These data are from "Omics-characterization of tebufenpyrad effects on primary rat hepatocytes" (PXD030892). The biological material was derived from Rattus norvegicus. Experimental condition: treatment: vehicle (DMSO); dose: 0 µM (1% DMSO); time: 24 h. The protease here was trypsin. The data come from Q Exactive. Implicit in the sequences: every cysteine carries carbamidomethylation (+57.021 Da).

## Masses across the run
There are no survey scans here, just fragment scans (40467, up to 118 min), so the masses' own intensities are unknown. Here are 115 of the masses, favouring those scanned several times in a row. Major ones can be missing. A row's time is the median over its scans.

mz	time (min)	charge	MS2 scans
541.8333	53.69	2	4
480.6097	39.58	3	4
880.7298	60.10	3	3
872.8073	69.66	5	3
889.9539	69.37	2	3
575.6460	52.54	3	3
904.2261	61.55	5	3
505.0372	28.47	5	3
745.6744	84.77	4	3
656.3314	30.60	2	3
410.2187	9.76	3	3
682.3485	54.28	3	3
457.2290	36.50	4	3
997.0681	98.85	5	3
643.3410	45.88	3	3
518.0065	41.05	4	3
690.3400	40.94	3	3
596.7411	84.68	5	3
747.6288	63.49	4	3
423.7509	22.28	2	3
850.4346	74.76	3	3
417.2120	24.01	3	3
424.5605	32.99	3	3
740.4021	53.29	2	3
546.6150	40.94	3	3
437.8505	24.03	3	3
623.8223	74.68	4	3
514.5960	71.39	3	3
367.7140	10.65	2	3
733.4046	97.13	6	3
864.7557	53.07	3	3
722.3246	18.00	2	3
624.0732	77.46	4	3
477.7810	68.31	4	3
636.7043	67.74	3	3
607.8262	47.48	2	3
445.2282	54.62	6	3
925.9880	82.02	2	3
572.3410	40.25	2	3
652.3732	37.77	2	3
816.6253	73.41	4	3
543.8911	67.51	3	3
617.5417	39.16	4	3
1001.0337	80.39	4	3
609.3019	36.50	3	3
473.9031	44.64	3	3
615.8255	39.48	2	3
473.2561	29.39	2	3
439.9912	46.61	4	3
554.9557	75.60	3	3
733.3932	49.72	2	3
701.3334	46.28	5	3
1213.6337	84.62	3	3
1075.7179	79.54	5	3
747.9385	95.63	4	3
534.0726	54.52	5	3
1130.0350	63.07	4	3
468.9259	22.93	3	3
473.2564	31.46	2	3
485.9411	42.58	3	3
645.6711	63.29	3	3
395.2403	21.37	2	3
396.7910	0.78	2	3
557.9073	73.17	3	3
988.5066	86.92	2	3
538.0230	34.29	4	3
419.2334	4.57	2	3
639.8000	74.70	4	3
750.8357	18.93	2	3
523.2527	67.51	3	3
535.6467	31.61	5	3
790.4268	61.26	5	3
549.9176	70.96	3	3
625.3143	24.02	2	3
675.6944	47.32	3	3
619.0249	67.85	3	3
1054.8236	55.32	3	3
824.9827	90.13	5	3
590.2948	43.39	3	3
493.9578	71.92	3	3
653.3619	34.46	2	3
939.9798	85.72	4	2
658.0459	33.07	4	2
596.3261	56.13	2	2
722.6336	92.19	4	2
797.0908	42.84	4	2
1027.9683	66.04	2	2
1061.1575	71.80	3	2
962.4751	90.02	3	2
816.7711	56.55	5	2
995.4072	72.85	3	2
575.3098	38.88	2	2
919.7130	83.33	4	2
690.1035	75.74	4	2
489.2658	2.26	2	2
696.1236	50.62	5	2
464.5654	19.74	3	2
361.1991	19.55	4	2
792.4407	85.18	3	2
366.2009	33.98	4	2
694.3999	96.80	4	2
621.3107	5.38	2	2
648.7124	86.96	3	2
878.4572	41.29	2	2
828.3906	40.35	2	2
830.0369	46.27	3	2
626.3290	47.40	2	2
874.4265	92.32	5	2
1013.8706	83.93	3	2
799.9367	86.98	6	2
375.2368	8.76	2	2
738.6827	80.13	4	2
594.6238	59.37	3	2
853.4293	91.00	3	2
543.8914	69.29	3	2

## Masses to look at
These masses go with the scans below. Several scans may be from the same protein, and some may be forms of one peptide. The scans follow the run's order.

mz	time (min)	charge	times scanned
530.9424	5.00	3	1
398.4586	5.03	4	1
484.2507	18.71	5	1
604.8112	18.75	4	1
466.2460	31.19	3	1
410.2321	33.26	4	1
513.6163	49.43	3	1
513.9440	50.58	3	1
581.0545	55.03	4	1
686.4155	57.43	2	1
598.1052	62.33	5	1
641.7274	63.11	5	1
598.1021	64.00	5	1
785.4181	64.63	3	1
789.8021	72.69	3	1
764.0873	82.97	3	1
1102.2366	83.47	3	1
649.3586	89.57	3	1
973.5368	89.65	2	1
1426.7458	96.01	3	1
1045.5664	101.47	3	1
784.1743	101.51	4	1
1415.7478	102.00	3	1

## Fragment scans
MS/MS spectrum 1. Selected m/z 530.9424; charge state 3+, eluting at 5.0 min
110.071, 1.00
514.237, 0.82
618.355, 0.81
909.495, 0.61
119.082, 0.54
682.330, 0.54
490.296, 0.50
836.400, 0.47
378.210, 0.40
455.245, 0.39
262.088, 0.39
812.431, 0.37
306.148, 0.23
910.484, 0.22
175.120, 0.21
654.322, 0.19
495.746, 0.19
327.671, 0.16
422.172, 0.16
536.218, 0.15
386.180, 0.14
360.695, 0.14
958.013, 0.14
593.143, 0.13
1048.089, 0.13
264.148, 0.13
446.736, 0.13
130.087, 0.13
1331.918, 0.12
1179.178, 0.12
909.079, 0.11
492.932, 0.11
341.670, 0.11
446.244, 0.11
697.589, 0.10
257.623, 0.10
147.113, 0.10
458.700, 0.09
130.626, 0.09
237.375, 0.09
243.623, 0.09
Ranking:
#1 DNRQPAPGHQTTLR | 99%
Protein: Complement C3 (C3, P01026)
Fragment annotation:
110.071, 1.00 H immonium
514.237, 0.82 b4
618.355, 0.81 y5
909.495, 0.61 y8
119.082, 0.54 unassigned
682.330, 0.54 b6
490.296, 0.50 y4
836.400, 0.47 b8
378.210, 0.40 y6++
455.245, 0.39 y8++
262.088, 0.39 unassigned
812.431, 0.37 y7
306.148, 0.23 b5++
910.484, 0.22 unassigned
175.120, 0.21 y1
654.322, 0.19 unassigned
495.746, 0.19 unassigned
327.671, 0.16 unassigned
422.172, 0.16 unassigned
536.218, 0.15 unassigned
386.180, 0.14 b3
360.695, 0.14 unassigned
958.013, 0.14 unassigned
593.143, 0.13 unassigned
1048.089, 0.13 unassigned
264.148, 0.13 unassigned
446.736, 0.13 y8-NH3++
130.087, 0.13 unassigned
1331.918, 0.12 unassigned
1179.178, 0.12 unassigned
909.079, 0.11 unassigned
492.932, 0.11 unassigned
341.670, 0.11 b6++
446.244, 0.11 y8-H2O++
697.589, 0.10 unassigned
257.623, 0.10 b4++
147.113, 0.10 unassigned
458.700, 0.09 unassigned
130.626, 0.09 unassigned
237.375, 0.09 unassigned
243.623, 0.09 unassigned

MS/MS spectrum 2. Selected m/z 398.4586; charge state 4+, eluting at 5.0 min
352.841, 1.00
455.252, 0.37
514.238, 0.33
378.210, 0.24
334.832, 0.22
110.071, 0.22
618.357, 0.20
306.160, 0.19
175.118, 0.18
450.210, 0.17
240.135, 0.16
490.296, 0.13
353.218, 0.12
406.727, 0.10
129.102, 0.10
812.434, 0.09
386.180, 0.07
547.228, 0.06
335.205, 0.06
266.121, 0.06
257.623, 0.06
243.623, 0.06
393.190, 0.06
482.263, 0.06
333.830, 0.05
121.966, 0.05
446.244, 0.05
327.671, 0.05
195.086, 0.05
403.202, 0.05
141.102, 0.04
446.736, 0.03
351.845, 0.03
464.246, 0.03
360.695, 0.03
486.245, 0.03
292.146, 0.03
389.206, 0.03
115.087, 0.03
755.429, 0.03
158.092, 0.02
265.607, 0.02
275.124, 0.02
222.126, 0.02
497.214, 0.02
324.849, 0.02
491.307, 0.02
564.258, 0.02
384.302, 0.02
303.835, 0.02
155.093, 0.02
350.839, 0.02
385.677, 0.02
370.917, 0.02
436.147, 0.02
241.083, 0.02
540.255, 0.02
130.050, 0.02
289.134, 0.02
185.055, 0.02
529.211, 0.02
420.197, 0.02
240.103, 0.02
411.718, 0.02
Same neutral mass as scan 1, at another charge and at about the same time. Shared peaks include that scan's b4, b4++, y1, y4, y5, y6++, y7 and y8++.
Ranking:
#1 DNRQPAPGHQTTLR | 99%
Protein: Complement C3 (C3, P01026)
Fragment annotation:
352.841, 1.00 unassigned
455.252, 0.37 y8++
514.238, 0.33 b4
378.210, 0.24 y6++
334.832, 0.22 unassigned
110.071, 0.22 H immonium
618.357, 0.20 y5
306.160, 0.19 unassigned
175.118, 0.18 y1
450.210, 0.17 unassigned
240.135, 0.16 unassigned
490.296, 0.13 y4
353.218, 0.12 unassigned
406.727, 0.10 y7++
129.102, 0.10 unassigned
812.434, 0.09 y7
386.180, 0.07 b3
547.228, 0.06 unassigned
335.205, 0.06 unassigned
266.121, 0.06 unassigned
257.623, 0.06 b4++
243.623, 0.06 unassigned
393.190, 0.06 unassigned
482.263, 0.06 y9-NH3++
333.830, 0.05 unassigned
121.966, 0.05 unassigned
446.244, 0.05 y8-H2O++
327.671, 0.05 unassigned
195.086, 0.05 int(GH)
403.202, 0.05 unassigned
141.102, 0.04 unassigned
446.736, 0.03 y8-NH3++
351.845, 0.03 unassigned
464.246, 0.03 unassigned
360.695, 0.03 unassigned
486.245, 0.03 a4
292.146, 0.03 unassigned
389.206, 0.03 unassigned
115.087, 0.03 unassigned
755.429, 0.03 y6
158.092, 0.02 y1-NH3
265.607, 0.02 unassigned
275.124, 0.02 unassigned
222.126, 0.02 unassigned
497.214, 0.02 b4-NH3
324.849, 0.02 unassigned
491.307, 0.02 unassigned
564.258, 0.02 unassigned
384.302, 0.02 unassigned
303.835, 0.02 y8+++
155.093, 0.02 unassigned
350.839, 0.02 unassigned
385.677, 0.02 unassigned
370.917, 0.02 unassigned
436.147, 0.02 unassigned
241.083, 0.02 unassigned
540.255, 0.02 unassigned
130.050, 0.02 unassigned
289.134, 0.02 unassigned
185.055, 0.02 unassigned
529.211, 0.02 unassigned
420.197, 0.02 int(PGHQ)
240.103, 0.02 unassigned
411.718, 0.02 unassigned

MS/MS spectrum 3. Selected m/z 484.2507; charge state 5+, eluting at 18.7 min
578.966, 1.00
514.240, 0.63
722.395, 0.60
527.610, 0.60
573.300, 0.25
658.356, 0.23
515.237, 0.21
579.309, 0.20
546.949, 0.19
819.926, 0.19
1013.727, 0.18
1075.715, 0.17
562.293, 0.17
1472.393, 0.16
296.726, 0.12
Ranking:
#1 DNRQPAPGHQTTLRIEGNQGAR at M+1 | 60%
#2 other | 40%
Protein: Complement C3 (C3, P01026), if the peptide is right
Fragment annotation:
578.966, 1.00 y16+++
514.240, 0.63 b4
722.395, 0.60 y13++
527.610, 0.60 y14+++
573.300, 0.25 unassigned
658.356, 0.23 y12++
515.237, 0.21 unassigned
579.309, 0.20 unassigned
546.949, 0.19 unassigned
819.926, 0.19 unassigned
1013.727, 0.18 unassigned
1075.715, 0.17 unassigned
562.293, 0.17 unassigned
1472.393, 0.16 unassigned
296.726, 0.12 unassigned

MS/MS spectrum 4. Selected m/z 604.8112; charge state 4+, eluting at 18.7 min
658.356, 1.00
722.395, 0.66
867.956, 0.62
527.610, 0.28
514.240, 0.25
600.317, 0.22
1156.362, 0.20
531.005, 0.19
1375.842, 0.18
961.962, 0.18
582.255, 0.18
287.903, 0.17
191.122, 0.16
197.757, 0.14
Ranking:
#1 DNRQPAPGHQTTLRIEGNQGAR | 60%
#2 other | 40%
Protein: Complement C3 (C3, P01026), if the peptide is right
Fragment annotation:
658.356, 1.00 y12++
722.395, 0.66 y13++
867.956, 0.62 y16++
527.610, 0.28 y14+++
514.240, 0.25 b4
600.317, 0.22 precursor-H2O++++
1156.362, 0.20 unassigned
531.005, 0.19 unassigned
1375.842, 0.18 unassigned
961.962, 0.18 unassigned
582.255, 0.18 unassigned
287.903, 0.17 unassigned
191.122, 0.16 unassigned
197.757, 0.14 unassigned

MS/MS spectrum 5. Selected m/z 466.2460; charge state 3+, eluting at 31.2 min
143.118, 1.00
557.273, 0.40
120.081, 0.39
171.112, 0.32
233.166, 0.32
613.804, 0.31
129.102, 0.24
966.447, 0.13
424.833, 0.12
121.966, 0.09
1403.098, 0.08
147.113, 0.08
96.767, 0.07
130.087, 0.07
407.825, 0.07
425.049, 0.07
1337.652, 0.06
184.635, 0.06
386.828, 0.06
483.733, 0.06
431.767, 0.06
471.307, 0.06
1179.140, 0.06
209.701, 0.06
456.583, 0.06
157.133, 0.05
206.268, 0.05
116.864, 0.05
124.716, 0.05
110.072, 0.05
Ranking:
#1 AVLFNYREQEK | 90%
Protein: Complement C3 (C3, P01026)
Fragment annotation:
143.118, 1.00 a2
557.273, 0.40 y8++
120.081, 0.39 F immonium
171.112, 0.32 b2
233.166, 0.32 unassigned
613.804, 0.31 y9++
129.102, 0.24 y1-H2O
966.447, 0.13 y7
424.833, 0.12 unassigned
121.966, 0.09 unassigned
1403.098, 0.08 unassigned
147.113, 0.08 y1
96.767, 0.07 unassigned
130.087, 0.07 y1-NH3
407.825, 0.07 unassigned
425.049, 0.07 unassigned
1337.652, 0.06 unassigned
184.635, 0.06 unassigned
386.828, 0.06 unassigned
483.733, 0.06 y7++
431.767, 0.06 unassigned
471.307, 0.06 unassigned
1179.140, 0.06 unassigned
209.701, 0.06 unassigned
456.583, 0.06 unassigned
157.133, 0.05 unassigned
206.268, 0.05 unassigned
116.864, 0.05 unassigned
124.716, 0.05 unassigned
110.072, 0.05 unassigned

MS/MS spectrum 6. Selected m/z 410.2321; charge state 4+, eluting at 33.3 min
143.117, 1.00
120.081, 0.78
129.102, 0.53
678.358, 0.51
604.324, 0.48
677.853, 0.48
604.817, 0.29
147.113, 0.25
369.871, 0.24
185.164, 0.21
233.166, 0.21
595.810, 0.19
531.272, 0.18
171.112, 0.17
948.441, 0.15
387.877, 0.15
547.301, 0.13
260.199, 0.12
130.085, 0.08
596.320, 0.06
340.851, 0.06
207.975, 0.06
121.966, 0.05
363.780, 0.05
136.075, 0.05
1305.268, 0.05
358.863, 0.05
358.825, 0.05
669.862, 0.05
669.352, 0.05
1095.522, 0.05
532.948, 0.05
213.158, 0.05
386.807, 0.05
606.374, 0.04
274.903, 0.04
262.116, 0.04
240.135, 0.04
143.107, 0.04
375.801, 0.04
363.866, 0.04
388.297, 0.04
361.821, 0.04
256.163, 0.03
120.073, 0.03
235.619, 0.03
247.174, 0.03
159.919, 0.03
Against scan 5, the neutral mass is about 241.18 Da heavier. The peaks in common include that scan's b2 and y1. Shifted by that mass, divided by the ion's charge: that scan's y7++ to 604.324 (y9++ here), y8++ to 677.853 (y10++ here).
Ranking:
#1 AVLFNYREQEKLK | 95%
Protein: Complement C3 (C3, P01026)
Fragment annotation:
143.117, 1.00 a2
120.081, 0.78 F immonium
129.102, 0.53 y1-H2O
678.358, 0.51 y10++ isotope
604.324, 0.48 y9++
677.853, 0.48 y10++
604.817, 0.29 unassigned
147.113, 0.25 y1
369.871, 0.24 unassigned
185.164, 0.21 int(VL-CO)
233.166, 0.21 unassigned
595.810, 0.19 y9-NH3++
531.272, 0.18 unassigned
171.112, 0.17 b2
948.441, 0.15 unassigned
387.877, 0.15 unassigned
547.301, 0.13 y8++
260.199, 0.12 y2
130.085, 0.08 y1-NH3
596.320, 0.06 unassigned
340.851, 0.06 unassigned
207.975, 0.06 unassigned
121.966, 0.05 unassigned
363.780, 0.05 unassigned
136.075, 0.05 Y immonium
1305.268, 0.05 unassigned
358.863, 0.05 unassigned
358.825, 0.05 unassigned
669.862, 0.05 unassigned
669.352, 0.05 y10-NH3++
1095.522, 0.05 unassigned
532.948, 0.05 unassigned
213.158, 0.05 int(VL)
386.807, 0.05 unassigned
606.374, 0.04 unassigned
274.903, 0.04 unassigned
262.116, 0.04 int(FN)
240.135, 0.04 unassigned
143.107, 0.04 unassigned
375.801, 0.04 unassigned
363.866, 0.04 unassigned
388.297, 0.04 y3
361.821, 0.04 unassigned
256.163, 0.03 unassigned
120.073, 0.03 unassigned
235.619, 0.03 unassigned
247.174, 0.03 unassigned
159.919, 0.03 unassigned

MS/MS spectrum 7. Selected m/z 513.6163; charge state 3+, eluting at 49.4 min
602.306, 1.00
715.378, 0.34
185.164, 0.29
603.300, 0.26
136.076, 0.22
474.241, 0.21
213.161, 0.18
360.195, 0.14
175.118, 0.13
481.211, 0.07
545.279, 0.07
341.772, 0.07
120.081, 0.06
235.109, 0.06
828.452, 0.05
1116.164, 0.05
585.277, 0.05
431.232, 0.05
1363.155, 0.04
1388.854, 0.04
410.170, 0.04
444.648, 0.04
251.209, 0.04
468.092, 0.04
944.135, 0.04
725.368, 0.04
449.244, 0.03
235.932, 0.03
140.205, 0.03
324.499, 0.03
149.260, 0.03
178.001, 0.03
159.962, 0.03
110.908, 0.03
Ranking:
#1 LVAYYTLIGANGQR | 99%
Protein: Complement C3 (C3, P01026)
Fragment annotation:
602.306, 1.00 y6
715.378, 0.34 y7
185.164, 0.29 a2
603.300, 0.26 unassigned
136.076, 0.22 Y immonium
474.241, 0.21 y4
213.161, 0.18 b2
360.195, 0.14 y3
175.118, 0.13 y1
481.211, 0.07 unassigned
545.279, 0.07 y5
341.772, 0.07 unassigned
120.081, 0.06 unassigned
235.109, 0.06 int(AY)
828.452, 0.05 unassigned
1116.164, 0.05 unassigned
585.277, 0.05 y6-NH3
431.232, 0.05 unassigned
1363.155, 0.04 unassigned
1388.854, 0.04 unassigned
410.170, 0.04 unassigned
444.648, 0.04 unassigned
251.209, 0.04 unassigned
468.092, 0.04 unassigned
944.135, 0.04 unassigned
725.368, 0.04 unassigned
449.244, 0.03 unassigned
235.932, 0.03 unassigned
140.205, 0.03 unassigned
324.499, 0.03 unassigned
149.260, 0.03 unassigned
178.001, 0.03 unassigned
159.962, 0.03 unassigned
110.908, 0.03 unassigned

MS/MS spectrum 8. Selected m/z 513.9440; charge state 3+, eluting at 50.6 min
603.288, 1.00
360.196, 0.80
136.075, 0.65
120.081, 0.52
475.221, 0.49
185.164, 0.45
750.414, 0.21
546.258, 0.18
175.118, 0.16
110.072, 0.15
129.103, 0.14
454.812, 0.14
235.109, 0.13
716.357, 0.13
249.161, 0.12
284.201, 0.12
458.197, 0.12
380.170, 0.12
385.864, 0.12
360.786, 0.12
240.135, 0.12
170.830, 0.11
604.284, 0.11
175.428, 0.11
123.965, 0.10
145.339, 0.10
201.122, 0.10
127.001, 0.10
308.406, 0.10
Compared with scan 7, this peptide measures about 0.98 Da heavier. Shared peaks include that scan's y1 and y3. Shifted by that mass: that scan's y4 to 475.221, y5 to 546.258, y6 to 603.288, y7 to 716.357.
Ranking:
#1 LVAYYTLIGAN(deam)GQR | 98%
Protein: Complement C3 (C3, P01026)
Fragment annotation:
603.288, 1.00 y6
360.196, 0.80 y3
136.075, 0.65 Y immonium
120.081, 0.52 unassigned
475.221, 0.49 y4
185.164, 0.45 a2
750.414, 0.21 unassigned
546.258, 0.18 y5
175.118, 0.16 y1
110.072, 0.15 unassigned
129.103, 0.14 unassigned
454.812, 0.14 unassigned
235.109, 0.13 unassigned
716.357, 0.13 y7
249.161, 0.12 unassigned
284.201, 0.12 b3
458.197, 0.12 y4-NH3
380.170, 0.12 unassigned
385.864, 0.12 unassigned
360.786, 0.12 unassigned
240.135, 0.12 unassigned
170.830, 0.11 unassigned
604.284, 0.11 unassigned
175.428, 0.11 unassigned
123.965, 0.10 unassigned
145.339, 0.10 unassigned
201.122, 0.10 unassigned
127.001, 0.10 unassigned
308.406, 0.10 unassigned

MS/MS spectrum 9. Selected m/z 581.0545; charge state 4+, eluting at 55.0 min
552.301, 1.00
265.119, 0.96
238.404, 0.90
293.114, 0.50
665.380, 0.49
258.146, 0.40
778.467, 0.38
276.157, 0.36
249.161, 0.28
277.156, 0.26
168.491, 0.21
Ranking:
#1 YEMDKAFSNKNTLIIYLEK at M+1 | 90%
Protein: Complement C3 (C3, P01026)
Fragment annotation:
552.301, 1.00 y4
265.119, 0.96 a2
238.404, 0.90 unassigned
293.114, 0.50 b2
665.380, 0.49 y5
258.146, 0.40 y2-H2O
778.467, 0.38 y6
276.157, 0.36 y2
249.161, 0.28 int(IY-CO)
277.156, 0.26 int(IY)
168.491, 0.21 unassigned

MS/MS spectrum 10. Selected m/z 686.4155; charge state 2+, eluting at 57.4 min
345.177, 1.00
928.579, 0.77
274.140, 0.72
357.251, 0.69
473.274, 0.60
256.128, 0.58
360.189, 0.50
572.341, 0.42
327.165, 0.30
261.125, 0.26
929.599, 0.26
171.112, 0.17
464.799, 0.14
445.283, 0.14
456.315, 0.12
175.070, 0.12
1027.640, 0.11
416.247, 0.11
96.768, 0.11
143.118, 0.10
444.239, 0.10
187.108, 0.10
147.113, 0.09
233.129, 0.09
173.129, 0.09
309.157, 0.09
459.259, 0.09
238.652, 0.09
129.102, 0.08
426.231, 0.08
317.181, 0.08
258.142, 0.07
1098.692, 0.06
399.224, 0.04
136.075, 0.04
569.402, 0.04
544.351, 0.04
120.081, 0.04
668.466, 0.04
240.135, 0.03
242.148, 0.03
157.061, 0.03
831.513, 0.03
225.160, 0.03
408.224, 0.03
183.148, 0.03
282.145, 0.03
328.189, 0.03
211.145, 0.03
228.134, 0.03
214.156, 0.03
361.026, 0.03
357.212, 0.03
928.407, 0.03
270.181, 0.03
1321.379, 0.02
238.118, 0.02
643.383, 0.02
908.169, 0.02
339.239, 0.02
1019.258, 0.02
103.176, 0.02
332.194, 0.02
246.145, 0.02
Ranking:
#1 SSVAVPYVIVPLK | 99%
Protein: Complement C3 (C3, P01026)
Fragment annotation:
345.177, 1.00 b4
928.579, 0.77 y8
274.140, 0.72 b3
357.251, 0.69 y3
473.274, 0.60 int(PYVI)
256.128, 0.58 b3-H2O
360.189, 0.50 int(VPY)
572.341, 0.42 int(PYVIV)
327.165, 0.30 b4-H2O
261.125, 0.26 int(PY)
929.599, 0.26 unassigned
171.112, 0.17 int(VA)
464.799, 0.14 y8++
445.283, 0.14 unassigned
456.315, 0.12 y4
175.070, 0.12 b2
1027.640, 0.11 y9
416.247, 0.11 a5
96.768, 0.11 unassigned
143.118, 0.10 int(VA-CO)
444.239, 0.10 b5
187.108, 0.10 int(SV)
147.113, 0.09 y1
233.129, 0.09 int(PY-CO)
173.129, 0.09 unassigned
309.157, 0.09 unassigned
459.259, 0.09 int(VPYV)
238.652, 0.09 unassigned
129.102, 0.08 y1-H2O
426.231, 0.08 b5-H2O
317.181, 0.08 a4
258.142, 0.07 unassigned
1098.692, 0.06 y10
399.224, 0.04 unassigned
136.075, 0.04 Y immonium
569.402, 0.04 y5
544.351, 0.04 unassigned
120.081, 0.04 unassigned
668.466, 0.04 y6
240.135, 0.03 unassigned
242.148, 0.03 unassigned
157.061, 0.03 b2-H2O
831.513, 0.03 unassigned
225.160, 0.03 unassigned
408.224, 0.03 unassigned
183.148, 0.03 int(PL-CO)
282.145, 0.03 unassigned
328.189, 0.03 unassigned
211.145, 0.03 int(PL)
228.134, 0.03 unassigned
214.156, 0.03 unassigned
361.026, 0.03 unassigned
357.212, 0.03 int(SVAV)
928.407, 0.03 unassigned
270.181, 0.03 int(VAV)
1321.379, 0.02 unassigned
238.118, 0.02 unassigned
643.383, 0.02 unassigned
908.169, 0.02 unassigned
339.239, 0.02 y3-H2O
1019.258, 0.02 unassigned
103.176, 0.02 unassigned
332.194, 0.02 unassigned
246.145, 0.02 a3

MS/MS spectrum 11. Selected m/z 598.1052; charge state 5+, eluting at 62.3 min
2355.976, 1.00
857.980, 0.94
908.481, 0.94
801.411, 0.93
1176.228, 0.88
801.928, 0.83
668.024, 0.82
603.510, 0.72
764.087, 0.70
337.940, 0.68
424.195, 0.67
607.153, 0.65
Ranking:
#1 SHFPESWLWTIEELKEPEKNGISTK at M+1 | 35%
#2 other | 65%
Protein: Complement C3 (C3, P01026), if the peptide is right
Fragment annotation:
2355.976, 1.00 unassigned
857.980, 0.94 y15++
908.481, 0.94 y16++
801.411, 0.93 y14++
1176.228, 0.88 unassigned
801.928, 0.83 unassigned
668.024, 0.82 y17+++
603.510, 0.72 unassigned
764.087, 0.70 unassigned
337.940, 0.68 unassigned
424.195, 0.67 unassigned
607.153, 0.65 unassigned

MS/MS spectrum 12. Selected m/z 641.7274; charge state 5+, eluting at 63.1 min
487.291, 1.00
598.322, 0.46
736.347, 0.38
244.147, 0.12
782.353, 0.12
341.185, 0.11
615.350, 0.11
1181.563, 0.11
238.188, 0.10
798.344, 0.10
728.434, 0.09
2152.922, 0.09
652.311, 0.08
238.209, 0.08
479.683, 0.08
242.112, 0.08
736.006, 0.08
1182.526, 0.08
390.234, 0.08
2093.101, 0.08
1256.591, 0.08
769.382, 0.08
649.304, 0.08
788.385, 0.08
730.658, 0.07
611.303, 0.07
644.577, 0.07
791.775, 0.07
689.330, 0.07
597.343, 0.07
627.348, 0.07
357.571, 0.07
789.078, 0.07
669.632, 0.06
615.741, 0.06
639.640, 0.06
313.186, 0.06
Ranking:
#1 ISHSEEDCLSFKVHQFFNVGLIQPGSVK at M+2 | 90%
Protein: Complement C3 (C3, P01026)
Fragment annotation:
487.291, 1.00 y5
598.322, 0.46 y6-NH3
736.347, 0.38 b18+++ isotope
244.147, 0.12 y5++
782.353, 0.12 unassigned
341.185, 0.11 int(PGSV)
615.350, 0.11 y6
1181.563, 0.11 b20++
238.188, 0.10 unassigned
798.344, 0.10 unassigned
728.434, 0.09 y7
2152.922, 0.09 unassigned
652.311, 0.08 unassigned
238.209, 0.08 unassigned
479.683, 0.08 b8++
242.112, 0.08 int(PGS)
736.006, 0.08 b18+++
1182.526, 0.08 unassigned
390.234, 0.08 y4
2093.101, 0.08 unassigned
1256.591, 0.08 unassigned
769.382, 0.08 unassigned
649.304, 0.08 unassigned
788.385, 0.08 unassigned
730.658, 0.07 unassigned
611.303, 0.07 unassigned
644.577, 0.07 unassigned
791.775, 0.07 unassigned
689.330, 0.07 unassigned
597.343, 0.07 y6-H2O
627.348, 0.07 unassigned
357.571, 0.07 unassigned
789.078, 0.07 unassigned
669.632, 0.06 unassigned
615.741, 0.06 unassigned
639.640, 0.06 unassigned
313.186, 0.06 unassigned

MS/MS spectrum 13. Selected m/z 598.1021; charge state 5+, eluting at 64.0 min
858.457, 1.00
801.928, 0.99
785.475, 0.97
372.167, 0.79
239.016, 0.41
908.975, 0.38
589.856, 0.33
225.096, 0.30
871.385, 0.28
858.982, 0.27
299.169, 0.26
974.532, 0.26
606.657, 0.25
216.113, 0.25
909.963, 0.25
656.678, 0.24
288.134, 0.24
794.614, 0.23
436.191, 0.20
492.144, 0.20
Ranking:
#1 SHFPESWLWTIEELKEPEKN(deam)GISTK | 65%
#2 other | 35%
Protein: Complement C3 (C3, P01026), if the peptide is right
Fragment annotation:
858.457, 1.00 y15++
801.928, 0.99 y14++
785.475, 0.97 unassigned
372.167, 0.79 b3
239.016, 0.41 unassigned
908.975, 0.38 y16++
589.856, 0.33 unassigned
225.096, 0.30 b2
871.385, 0.28 b7
858.982, 0.27 unassigned
299.169, 0.26 unassigned
974.532, 0.26 y9
606.657, 0.25 unassigned
216.113, 0.25 unassigned
909.963, 0.25 unassigned
656.678, 0.24 unassigned
288.134, 0.24 int(WT)
794.614, 0.23 unassigned
436.191, 0.20 b7++
492.144, 0.20 unassigned

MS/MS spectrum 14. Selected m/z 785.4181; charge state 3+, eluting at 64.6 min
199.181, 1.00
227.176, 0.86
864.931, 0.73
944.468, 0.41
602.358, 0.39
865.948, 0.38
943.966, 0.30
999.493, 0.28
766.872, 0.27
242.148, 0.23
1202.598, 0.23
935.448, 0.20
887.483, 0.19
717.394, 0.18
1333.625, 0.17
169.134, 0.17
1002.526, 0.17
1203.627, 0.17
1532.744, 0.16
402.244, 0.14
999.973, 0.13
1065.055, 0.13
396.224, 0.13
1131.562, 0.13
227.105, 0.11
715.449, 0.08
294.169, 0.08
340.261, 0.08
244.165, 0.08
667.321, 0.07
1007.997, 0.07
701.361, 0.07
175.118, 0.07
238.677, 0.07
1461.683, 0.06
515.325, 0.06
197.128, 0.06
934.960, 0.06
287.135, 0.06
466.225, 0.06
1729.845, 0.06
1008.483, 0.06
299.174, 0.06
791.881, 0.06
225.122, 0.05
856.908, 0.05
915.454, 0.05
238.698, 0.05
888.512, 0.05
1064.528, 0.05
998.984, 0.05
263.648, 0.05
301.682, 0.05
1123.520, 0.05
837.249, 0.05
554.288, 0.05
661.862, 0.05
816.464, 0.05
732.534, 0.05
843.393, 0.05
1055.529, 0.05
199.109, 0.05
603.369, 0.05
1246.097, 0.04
Ranking:
#1 ILLQGTPVAQMAEDAVDGERLK | 99%
Protein: Complement C3 (C3, P01026)
Fragment annotation:
199.181, 1.00 a2
227.176, 0.86 b2
864.931, 0.73 y16++
944.468, 0.41 y18++ isotope
602.358, 0.39 y5
865.948, 0.38 unassigned
943.966, 0.30 y18++
999.493, 0.28 y19-NH3++
766.872, 0.27 y14++
242.148, 0.23 int(LQ)
1202.598, 0.23 y11
935.448, 0.20 y18-NH3++
887.483, 0.19 y8
717.394, 0.18 y6
1333.625, 0.17 y12
169.134, 0.17 int(PV-CO)
1002.526, 0.17 y9
1203.627, 0.17 unassigned
1532.744, 0.16 y14
402.244, 0.14 unassigned
999.973, 0.13 unassigned
1065.055, 0.13 unassigned
396.224, 0.13 int(PVAQ)
1131.562, 0.13 y10
227.105, 0.11 unassigned
715.449, 0.08 unassigned
294.169, 0.08 unassigned
340.261, 0.08 b3
244.165, 0.08 unassigned
667.321, 0.07 y12++
1007.997, 0.07 y19++
701.361, 0.07 unassigned
175.118, 0.07 unassigned
238.677, 0.07 unassigned
1461.683, 0.06 y13
515.325, 0.06 unassigned
197.128, 0.06 int(PV)
934.960, 0.06 y18-H2O++
287.135, 0.06 int(QGT)
466.225, 0.06 unassigned
1729.845, 0.06 unassigned
1008.483, 0.06 unassigned
299.174, 0.06 unassigned
791.881, 0.06 unassigned
225.122, 0.05 unassigned
856.908, 0.05 unassigned
915.454, 0.05 y17++
238.698, 0.05 unassigned
888.512, 0.05 unassigned
1064.528, 0.05 y20++
998.984, 0.05 y19-H2O++
263.648, 0.05 unassigned
301.682, 0.05 y5++
1123.520, 0.05 unassigned
837.249, 0.05 unassigned
554.288, 0.05 unassigned
661.862, 0.05 unassigned
816.464, 0.05 y7
732.534, 0.05 unassigned
843.393, 0.05 unassigned
1055.529, 0.05 y20-H2O++
199.109, 0.05 int(TP)
603.369, 0.05 unassigned
1246.097, 0.04 unassigned

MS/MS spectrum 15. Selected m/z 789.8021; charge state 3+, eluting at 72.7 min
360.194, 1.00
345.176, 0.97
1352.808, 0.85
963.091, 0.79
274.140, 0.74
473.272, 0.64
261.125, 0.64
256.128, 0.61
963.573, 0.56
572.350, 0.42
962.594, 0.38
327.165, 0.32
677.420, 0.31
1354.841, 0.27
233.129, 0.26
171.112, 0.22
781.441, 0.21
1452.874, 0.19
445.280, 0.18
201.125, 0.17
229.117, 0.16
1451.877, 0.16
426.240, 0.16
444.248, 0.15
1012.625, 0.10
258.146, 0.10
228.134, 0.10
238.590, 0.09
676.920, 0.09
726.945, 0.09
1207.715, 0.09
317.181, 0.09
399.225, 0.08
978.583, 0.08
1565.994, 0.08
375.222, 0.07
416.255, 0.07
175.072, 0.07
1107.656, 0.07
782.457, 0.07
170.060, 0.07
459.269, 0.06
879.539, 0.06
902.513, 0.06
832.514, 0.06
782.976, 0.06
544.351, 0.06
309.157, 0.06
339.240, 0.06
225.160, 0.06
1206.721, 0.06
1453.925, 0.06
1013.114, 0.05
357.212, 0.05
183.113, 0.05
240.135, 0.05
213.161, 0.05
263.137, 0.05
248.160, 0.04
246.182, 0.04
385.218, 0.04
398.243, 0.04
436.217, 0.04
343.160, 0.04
Compared with scan 10, the neutral mass is about 995.57 Da heavier. Recurring here: scan 10's b2, b3, b4 and b5. Moved by the same mass, divided by the ion's charge: that scan's y3 to 1352.808 (y12 here), y4 to 1451.877 (y13 here), y8++ to 962.594 (y17++ here).
Ranking:
#1 SSVAVPYVIVPLKIGLQEVEVK | 99%
Protein: Complement C3 (C3, P01026)
Fragment annotation:
360.194, 1.00 int(VPY)
345.176, 0.97 b4
1352.808, 0.85 y12
963.091, 0.79 y17++ isotope
274.140, 0.74 b3
473.272, 0.64 int(PYVI)
261.125, 0.64 unassigned
256.128, 0.61 b3-H2O
963.573, 0.56 unassigned
572.350, 0.42 unassigned
962.594, 0.38 y17++
327.165, 0.32 b4-H2O
677.420, 0.31 b13++
1354.841, 0.27 unassigned
233.129, 0.26 unassigned
171.112, 0.22 unassigned
781.441, 0.21 unassigned
1452.874, 0.19 y13 isotope
445.280, 0.18 unassigned
201.125, 0.17 unassigned
229.117, 0.16 unassigned
1451.877, 0.16 y13
426.240, 0.16 b5-H2O
444.248, 0.15 b5
1012.625, 0.10 unassigned
258.146, 0.10 int(SVA)
228.134, 0.10 unassigned
238.590, 0.09 unassigned
676.920, 0.09 y12++
726.945, 0.09 unassigned
1207.715, 0.09 b12-H2O
317.181, 0.09 a4
399.225, 0.08 unassigned
978.583, 0.08 unassigned
1565.994, 0.08 unassigned
375.222, 0.07 y3
416.255, 0.07 unassigned
175.072, 0.07 b2
1107.656, 0.07 unassigned
782.457, 0.07 unassigned
170.060, 0.07 unassigned
459.269, 0.06 unassigned
879.539, 0.06 unassigned
902.513, 0.06 unassigned
832.514, 0.06 y15++
782.976, 0.06 y14++
544.351, 0.06 unassigned
309.157, 0.06 unassigned
339.240, 0.06 int(PLK)
225.160, 0.06 unassigned
1206.721, 0.06 unassigned
1453.925, 0.06 unassigned
1013.114, 0.05 unassigned
357.212, 0.05 y3-H2O
183.113, 0.05 unassigned
240.135, 0.05 int(SVA-H2O)
213.161, 0.05 unassigned
263.137, 0.05 unassigned
248.160, 0.04 unassigned
246.182, 0.04 y2
385.218, 0.04 unassigned
398.243, 0.04 unassigned
436.217, 0.04 unassigned
343.160, 0.04 unassigned

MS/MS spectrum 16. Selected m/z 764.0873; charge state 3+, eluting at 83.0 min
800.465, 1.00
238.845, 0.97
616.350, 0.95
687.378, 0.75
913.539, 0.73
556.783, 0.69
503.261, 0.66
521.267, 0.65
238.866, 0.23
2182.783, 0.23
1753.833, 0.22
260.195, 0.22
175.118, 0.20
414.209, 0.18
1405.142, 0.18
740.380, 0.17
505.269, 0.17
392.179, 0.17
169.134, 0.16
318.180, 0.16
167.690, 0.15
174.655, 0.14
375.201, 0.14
Ranking:
#1 NTKEADVSLTAFVLIALQEAR at M+1 | 85%
#2 other | 15%
Protein: Complement C3 (C3, P01026)
Fragment annotation:
800.465, 1.00 y7
238.845, 0.97 unassigned
616.350, 0.95 y5
687.378, 0.75 y6
913.539, 0.73 y8
556.783, 0.69 b11-H2O++
503.261, 0.66 y4
521.267, 0.65 b10-H2O++
238.866, 0.23 unassigned
2182.783, 0.23 unassigned
1753.833, 0.22 unassigned
260.195, 0.22 unassigned
175.118, 0.20 y1
414.209, 0.18 unassigned
1405.142, 0.18 unassigned
740.380, 0.17 unassigned
505.269, 0.17 unassigned
392.179, 0.17 unassigned
169.134, 0.16 unassigned
318.180, 0.16 int(AFV)
167.690, 0.15 unassigned
174.655, 0.14 unassigned
375.201, 0.14 y3

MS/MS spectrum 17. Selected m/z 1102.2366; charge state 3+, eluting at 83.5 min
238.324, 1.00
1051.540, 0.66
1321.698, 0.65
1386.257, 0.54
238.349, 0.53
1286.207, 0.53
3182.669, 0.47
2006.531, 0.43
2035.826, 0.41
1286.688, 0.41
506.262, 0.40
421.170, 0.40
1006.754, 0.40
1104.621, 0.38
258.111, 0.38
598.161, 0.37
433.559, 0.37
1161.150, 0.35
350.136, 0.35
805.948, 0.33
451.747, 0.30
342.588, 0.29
Ranking:
#1 AGEYLEASYLNLQRPYTVAIAGYALALMN(deam)K | 55%
#2 other | 45%
Protein: Complement C3 (C3, P01026), if the peptide is right
Fragment annotation:
238.324, 1.00 unassigned
1051.540, 0.66 unassigned
1321.698, 0.65 y24++
1386.257, 0.54 unassigned
238.349, 0.53 unassigned
1286.207, 0.53 y23++
3182.669, 0.47 unassigned
2006.531, 0.43 unassigned
2035.826, 0.41 unassigned
1286.688, 0.41 unassigned
506.262, 0.40 y4
421.170, 0.40 b4
1006.754, 0.40 unassigned
1104.621, 0.38 unassigned
258.111, 0.38 b3
598.161, 0.37 unassigned
433.559, 0.37 unassigned
1161.150, 0.35 y21++
350.136, 0.35 int(GEY)
805.948, 0.33 unassigned
451.747, 0.30 unassigned
342.588, 0.29 unassigned

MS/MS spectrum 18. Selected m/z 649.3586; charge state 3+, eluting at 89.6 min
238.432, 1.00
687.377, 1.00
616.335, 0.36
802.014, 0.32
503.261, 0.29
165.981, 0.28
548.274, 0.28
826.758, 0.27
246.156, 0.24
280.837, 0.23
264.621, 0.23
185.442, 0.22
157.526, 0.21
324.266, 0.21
Ranking:
#1 EADVSLTAFVLIALQEAR | 60%
#2 other | 40%
Protein: Complement C3 (C3, P01026), if the peptide is right
Fragment annotation:
238.432, 1.00 unassigned
687.377, 1.00 y6
616.335, 0.36 y5
802.014, 0.32 unassigned
503.261, 0.29 y4
165.981, 0.28 unassigned
548.274, 0.28 unassigned
826.758, 0.27 unassigned
246.156, 0.24 y2
280.837, 0.23 unassigned
264.621, 0.23 unassigned
185.442, 0.22 unassigned
157.526, 0.21 unassigned
324.266, 0.21 unassigned

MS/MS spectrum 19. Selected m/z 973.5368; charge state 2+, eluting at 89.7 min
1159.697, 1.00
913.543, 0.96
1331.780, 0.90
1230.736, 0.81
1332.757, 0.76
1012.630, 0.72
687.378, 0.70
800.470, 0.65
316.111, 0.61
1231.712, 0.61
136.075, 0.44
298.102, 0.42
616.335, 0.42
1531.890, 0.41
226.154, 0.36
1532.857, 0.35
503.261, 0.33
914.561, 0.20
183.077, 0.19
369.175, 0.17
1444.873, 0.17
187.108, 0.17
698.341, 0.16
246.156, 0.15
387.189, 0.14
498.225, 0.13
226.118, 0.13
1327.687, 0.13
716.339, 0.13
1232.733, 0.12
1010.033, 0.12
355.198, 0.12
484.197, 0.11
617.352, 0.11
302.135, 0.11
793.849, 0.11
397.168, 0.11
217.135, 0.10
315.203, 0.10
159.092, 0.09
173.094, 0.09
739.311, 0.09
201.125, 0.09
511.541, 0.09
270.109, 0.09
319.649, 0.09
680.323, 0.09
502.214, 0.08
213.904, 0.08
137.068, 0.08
Ranking:
#1 EADVSLTAFVLIALQEAR | 99%
Protein: Complement C3 (C3, P01026)
Fragment annotation:
1159.697, 1.00 y10
913.543, 0.96 y8
1331.780, 0.90 y12
1230.736, 0.81 y11
1332.757, 0.76 unassigned
1012.630, 0.72 y9
687.378, 0.70 y6
800.470, 0.65 y7
316.111, 0.61 b3
1231.712, 0.61 unassigned
136.075, 0.44 unassigned
298.102, 0.42 b3-H2O
616.335, 0.42 y5
1531.890, 0.41 y14
226.154, 0.36 unassigned
1532.857, 0.35 unassigned
503.261, 0.33 y4
914.561, 0.20 unassigned
183.077, 0.19 b2-H2O
369.175, 0.17 unassigned
1444.873, 0.17 y13
187.108, 0.17 int(VS)
698.341, 0.16 b7-H2O
246.156, 0.15 y2
387.189, 0.14 unassigned
498.225, 0.13 unassigned
226.118, 0.13 unassigned
1327.687, 0.13 unassigned
716.339, 0.13 b7
1232.733, 0.12 unassigned
1010.033, 0.12 unassigned
355.198, 0.12 unassigned
484.197, 0.11 b5-H2O
617.352, 0.11 unassigned
302.135, 0.11 int(DVS)
793.849, 0.11 unassigned
397.168, 0.11 b4-H2O
217.135, 0.10 unassigned
315.203, 0.10 unassigned
159.092, 0.09 unassigned
173.094, 0.09 a2
739.311, 0.09 unassigned
201.125, 0.09 int(SL)
511.541, 0.09 unassigned
270.109, 0.09 unassigned
319.649, 0.09 unassigned
680.323, 0.09 unassigned
502.214, 0.08 b5
213.904, 0.08 unassigned
137.068, 0.08 unassigned

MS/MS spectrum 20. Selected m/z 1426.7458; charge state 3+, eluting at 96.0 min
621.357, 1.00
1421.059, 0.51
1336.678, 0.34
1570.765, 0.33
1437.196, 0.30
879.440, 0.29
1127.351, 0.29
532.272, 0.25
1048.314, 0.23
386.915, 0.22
Ranking:
#1 AGEYLEASYLNLQRPYTVAIAGYALALMNKLEEPYLTK at M+1 | 50%
#2 other | 50%
Protein: Complement C3 (C3, P01026), if the peptide is right
Fragment annotation:
621.357, 1.00 y5
1421.059, 0.51 unassigned
1336.678, 0.34 unassigned
1570.765, 0.33 b29-NH3++
1437.196, 0.30 unassigned
879.440, 0.29 y7
1127.351, 0.29 unassigned
532.272, 0.25 unassigned
1048.314, 0.23 unassigned
386.915, 0.22 unassigned

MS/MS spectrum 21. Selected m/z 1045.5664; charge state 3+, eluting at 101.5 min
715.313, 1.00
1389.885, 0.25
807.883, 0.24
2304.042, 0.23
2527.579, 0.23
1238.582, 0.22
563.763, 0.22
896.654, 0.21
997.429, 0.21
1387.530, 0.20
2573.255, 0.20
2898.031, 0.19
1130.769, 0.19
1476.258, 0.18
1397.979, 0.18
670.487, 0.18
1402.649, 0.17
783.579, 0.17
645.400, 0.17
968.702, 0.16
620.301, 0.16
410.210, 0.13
Ranking:
#1 NRWEEPGQQLYNVEATSYALLALLLLK at M+2 | 90%
Protein: Complement C3 (C3, P01026)
Fragment annotation:
715.313, 1.00 b5
1389.885, 0.25 y13
807.883, 0.24 b13++
2304.042, 0.23 unassigned
2527.579, 0.23 unassigned
1238.582, 0.22 b10
563.763, 0.22 unassigned
896.654, 0.21 y8
997.429, 0.21 b8
1387.530, 0.20 unassigned
2573.255, 0.20 unassigned
2898.031, 0.19 unassigned
1130.769, 0.19 y10
1476.258, 0.18 unassigned
1397.979, 0.18 unassigned
670.487, 0.18 y6
1402.649, 0.17 unassigned
783.579, 0.17 y7
645.400, 0.17 unassigned
968.702, 0.16 unassigned
620.301, 0.16 unassigned
410.210, 0.13 unassigned

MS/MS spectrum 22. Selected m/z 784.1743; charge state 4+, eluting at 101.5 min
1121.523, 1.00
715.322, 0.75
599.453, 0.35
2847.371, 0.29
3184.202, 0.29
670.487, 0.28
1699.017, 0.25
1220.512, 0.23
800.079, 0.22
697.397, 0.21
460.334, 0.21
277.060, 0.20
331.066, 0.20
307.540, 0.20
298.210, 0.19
Ranking:
#1 NRWEEPGQQLYNVEATSYALLALLLLK at M+1 | 55%
#2 other | 45%
Protein: Complement C3 (C3, P01026), if the peptide is right
Fragment annotation:
1121.523, 1.00 unassigned
715.322, 0.75 b5
599.453, 0.35 y5
2847.371, 0.29 unassigned
3184.202, 0.29 unassigned
670.487, 0.28 y6
1699.017, 0.25 unassigned
1220.512, 0.23 unassigned
800.079, 0.22 unassigned
697.397, 0.21 unassigned
460.334, 0.21 unassigned
277.060, 0.20 unassigned
331.066, 0.20 unassigned
307.540, 0.20 unassigned
298.210, 0.19 unassigned

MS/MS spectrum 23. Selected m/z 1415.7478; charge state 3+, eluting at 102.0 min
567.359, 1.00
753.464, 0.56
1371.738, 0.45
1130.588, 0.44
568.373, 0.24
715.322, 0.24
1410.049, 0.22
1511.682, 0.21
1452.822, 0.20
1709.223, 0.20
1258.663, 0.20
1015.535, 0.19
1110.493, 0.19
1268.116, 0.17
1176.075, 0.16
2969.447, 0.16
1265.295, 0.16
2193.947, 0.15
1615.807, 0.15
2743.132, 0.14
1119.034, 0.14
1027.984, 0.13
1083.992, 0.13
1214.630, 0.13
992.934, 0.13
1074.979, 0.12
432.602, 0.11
Ranking:
#1 NRWEEPGQQLYN(deam)VEATSYALLALLLLKDFDSVPPVVR | 35%
#2 NRWEEPGQ(deam)QLYNVEATSYALLALLLLKDFDSVPPVVR | 10%
#3 NRWEEPGQQ(deam)LYNVEATSYALLALLLLKDFDSVPPVVR | 10%
#4 other | 45%
Protein: Complement C3 (C3, P01026), if the peptide is right
Fragment annotation (best match):
567.359, 1.00 y5
753.464, 0.56 y7
1371.738, 0.45 unassigned
1130.588, 0.44 y10
568.373, 0.24 unassigned
715.322, 0.24 b5
1410.049, 0.22 precursor-NH3+++
1511.682, 0.21 unassigned
1452.822, 0.20 unassigned
1709.223, 0.20 unassigned
1258.663, 0.20 y11
1015.535, 0.19 unassigned
1110.493, 0.19 b19-H2O++
1268.116, 0.17 b22++
1176.075, 0.16 unassigned
2969.447, 0.16 unassigned
1265.295, 0.16 unassigned
2193.947, 0.15 unassigned
1615.807, 0.15 unassigned
2743.132, 0.14 unassigned
1119.034, 0.14 unassigned
1027.984, 0.13 unassigned
1083.992, 0.13 b18++
1214.630, 0.13 unassigned
992.934, 0.13 unassigned
1074.979, 0.12 b18-H2O++
432.602, 0.11 unassigned

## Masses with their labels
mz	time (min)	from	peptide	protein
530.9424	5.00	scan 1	DNRQPAPGHQTTLR	C3
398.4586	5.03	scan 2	DNRQPAPGHQTTLR	C3
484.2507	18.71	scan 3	DNRQPAPGHQTTLRIEGNQGAR at M+1 (uncertain)	C3, if the peptide is right
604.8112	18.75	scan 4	DNRQPAPGHQTTLRIEGNQGAR (uncertain)	C3, if the peptide is right
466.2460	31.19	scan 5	AVLFNYREQEK	C3
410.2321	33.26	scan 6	AVLFNYREQEKLK	C3
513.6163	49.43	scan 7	LVAYYTLIGANGQR	C3
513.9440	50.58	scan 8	LVAYYTLIGAN(deam)GQR	C3
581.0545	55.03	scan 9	YEMDKAFSNKNTLIIYLEK at M+1	C3
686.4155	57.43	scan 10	SSVAVPYVIVPLK	C3
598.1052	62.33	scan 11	SHFPESWLWTIEELKEPEKNGISTK at M+1 (only a guess)	C3, if the peptide is right
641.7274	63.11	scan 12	ISHSEEDCLSFKVHQFFNVGLIQPGSVK at M+2	C3
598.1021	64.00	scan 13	SHFPESWLWTIEELKEPEKN(deam)GISTK (uncertain)	C3, if the peptide is right
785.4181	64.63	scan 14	ILLQGTPVAQMAEDAVDGERLK	C3
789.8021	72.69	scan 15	SSVAVPYVIVPLKIGLQEVEVK	C3
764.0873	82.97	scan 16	NTKEADVSLTAFVLIALQEAR at M+1	C3
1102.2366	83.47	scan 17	AGEYLEASYLNLQRPYTVAIAGYALALMN(deam)K (uncertain)	C3, if the peptide is right
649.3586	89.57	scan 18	EADVSLTAFVLIALQEAR (uncertain)	C3, if the peptide is right
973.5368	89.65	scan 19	EADVSLTAFVLIALQEAR	C3
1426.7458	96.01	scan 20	AGEYLEASYLNLQRPYTVAIAGYALALMNKLEEPYLTK at M+1 (uncertain)	C3, if the peptide is right
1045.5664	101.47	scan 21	NRWEEPGQQLYNVEATSYALLALLLLK at M+2	C3
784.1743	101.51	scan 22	NRWEEPGQQLYNVEATSYALLALLLLK at M+1 (uncertain)	C3, if the peptide is right
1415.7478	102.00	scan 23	NRWEEPGQQLYN(deam)VEATSYALLALLLLKDFDSVPPVVR (only a guess)	C3, if the peptide is right

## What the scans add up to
- Scans 1, 2, 5, 6, 7, 8, 9, 10, 12, 14, 15, 16, 19 and 21: 12 peptides of Complement C3 (C3, P01026). These scans cover residues 530-543, 570-583, 849-861, 892-913, 980-1001, 1135-1155, 1218-1244 and 1432-1478 of its 1663 residues. Scans 3, 4, 11, 13, 17, 18, 20, 22 and 23 may belong here too.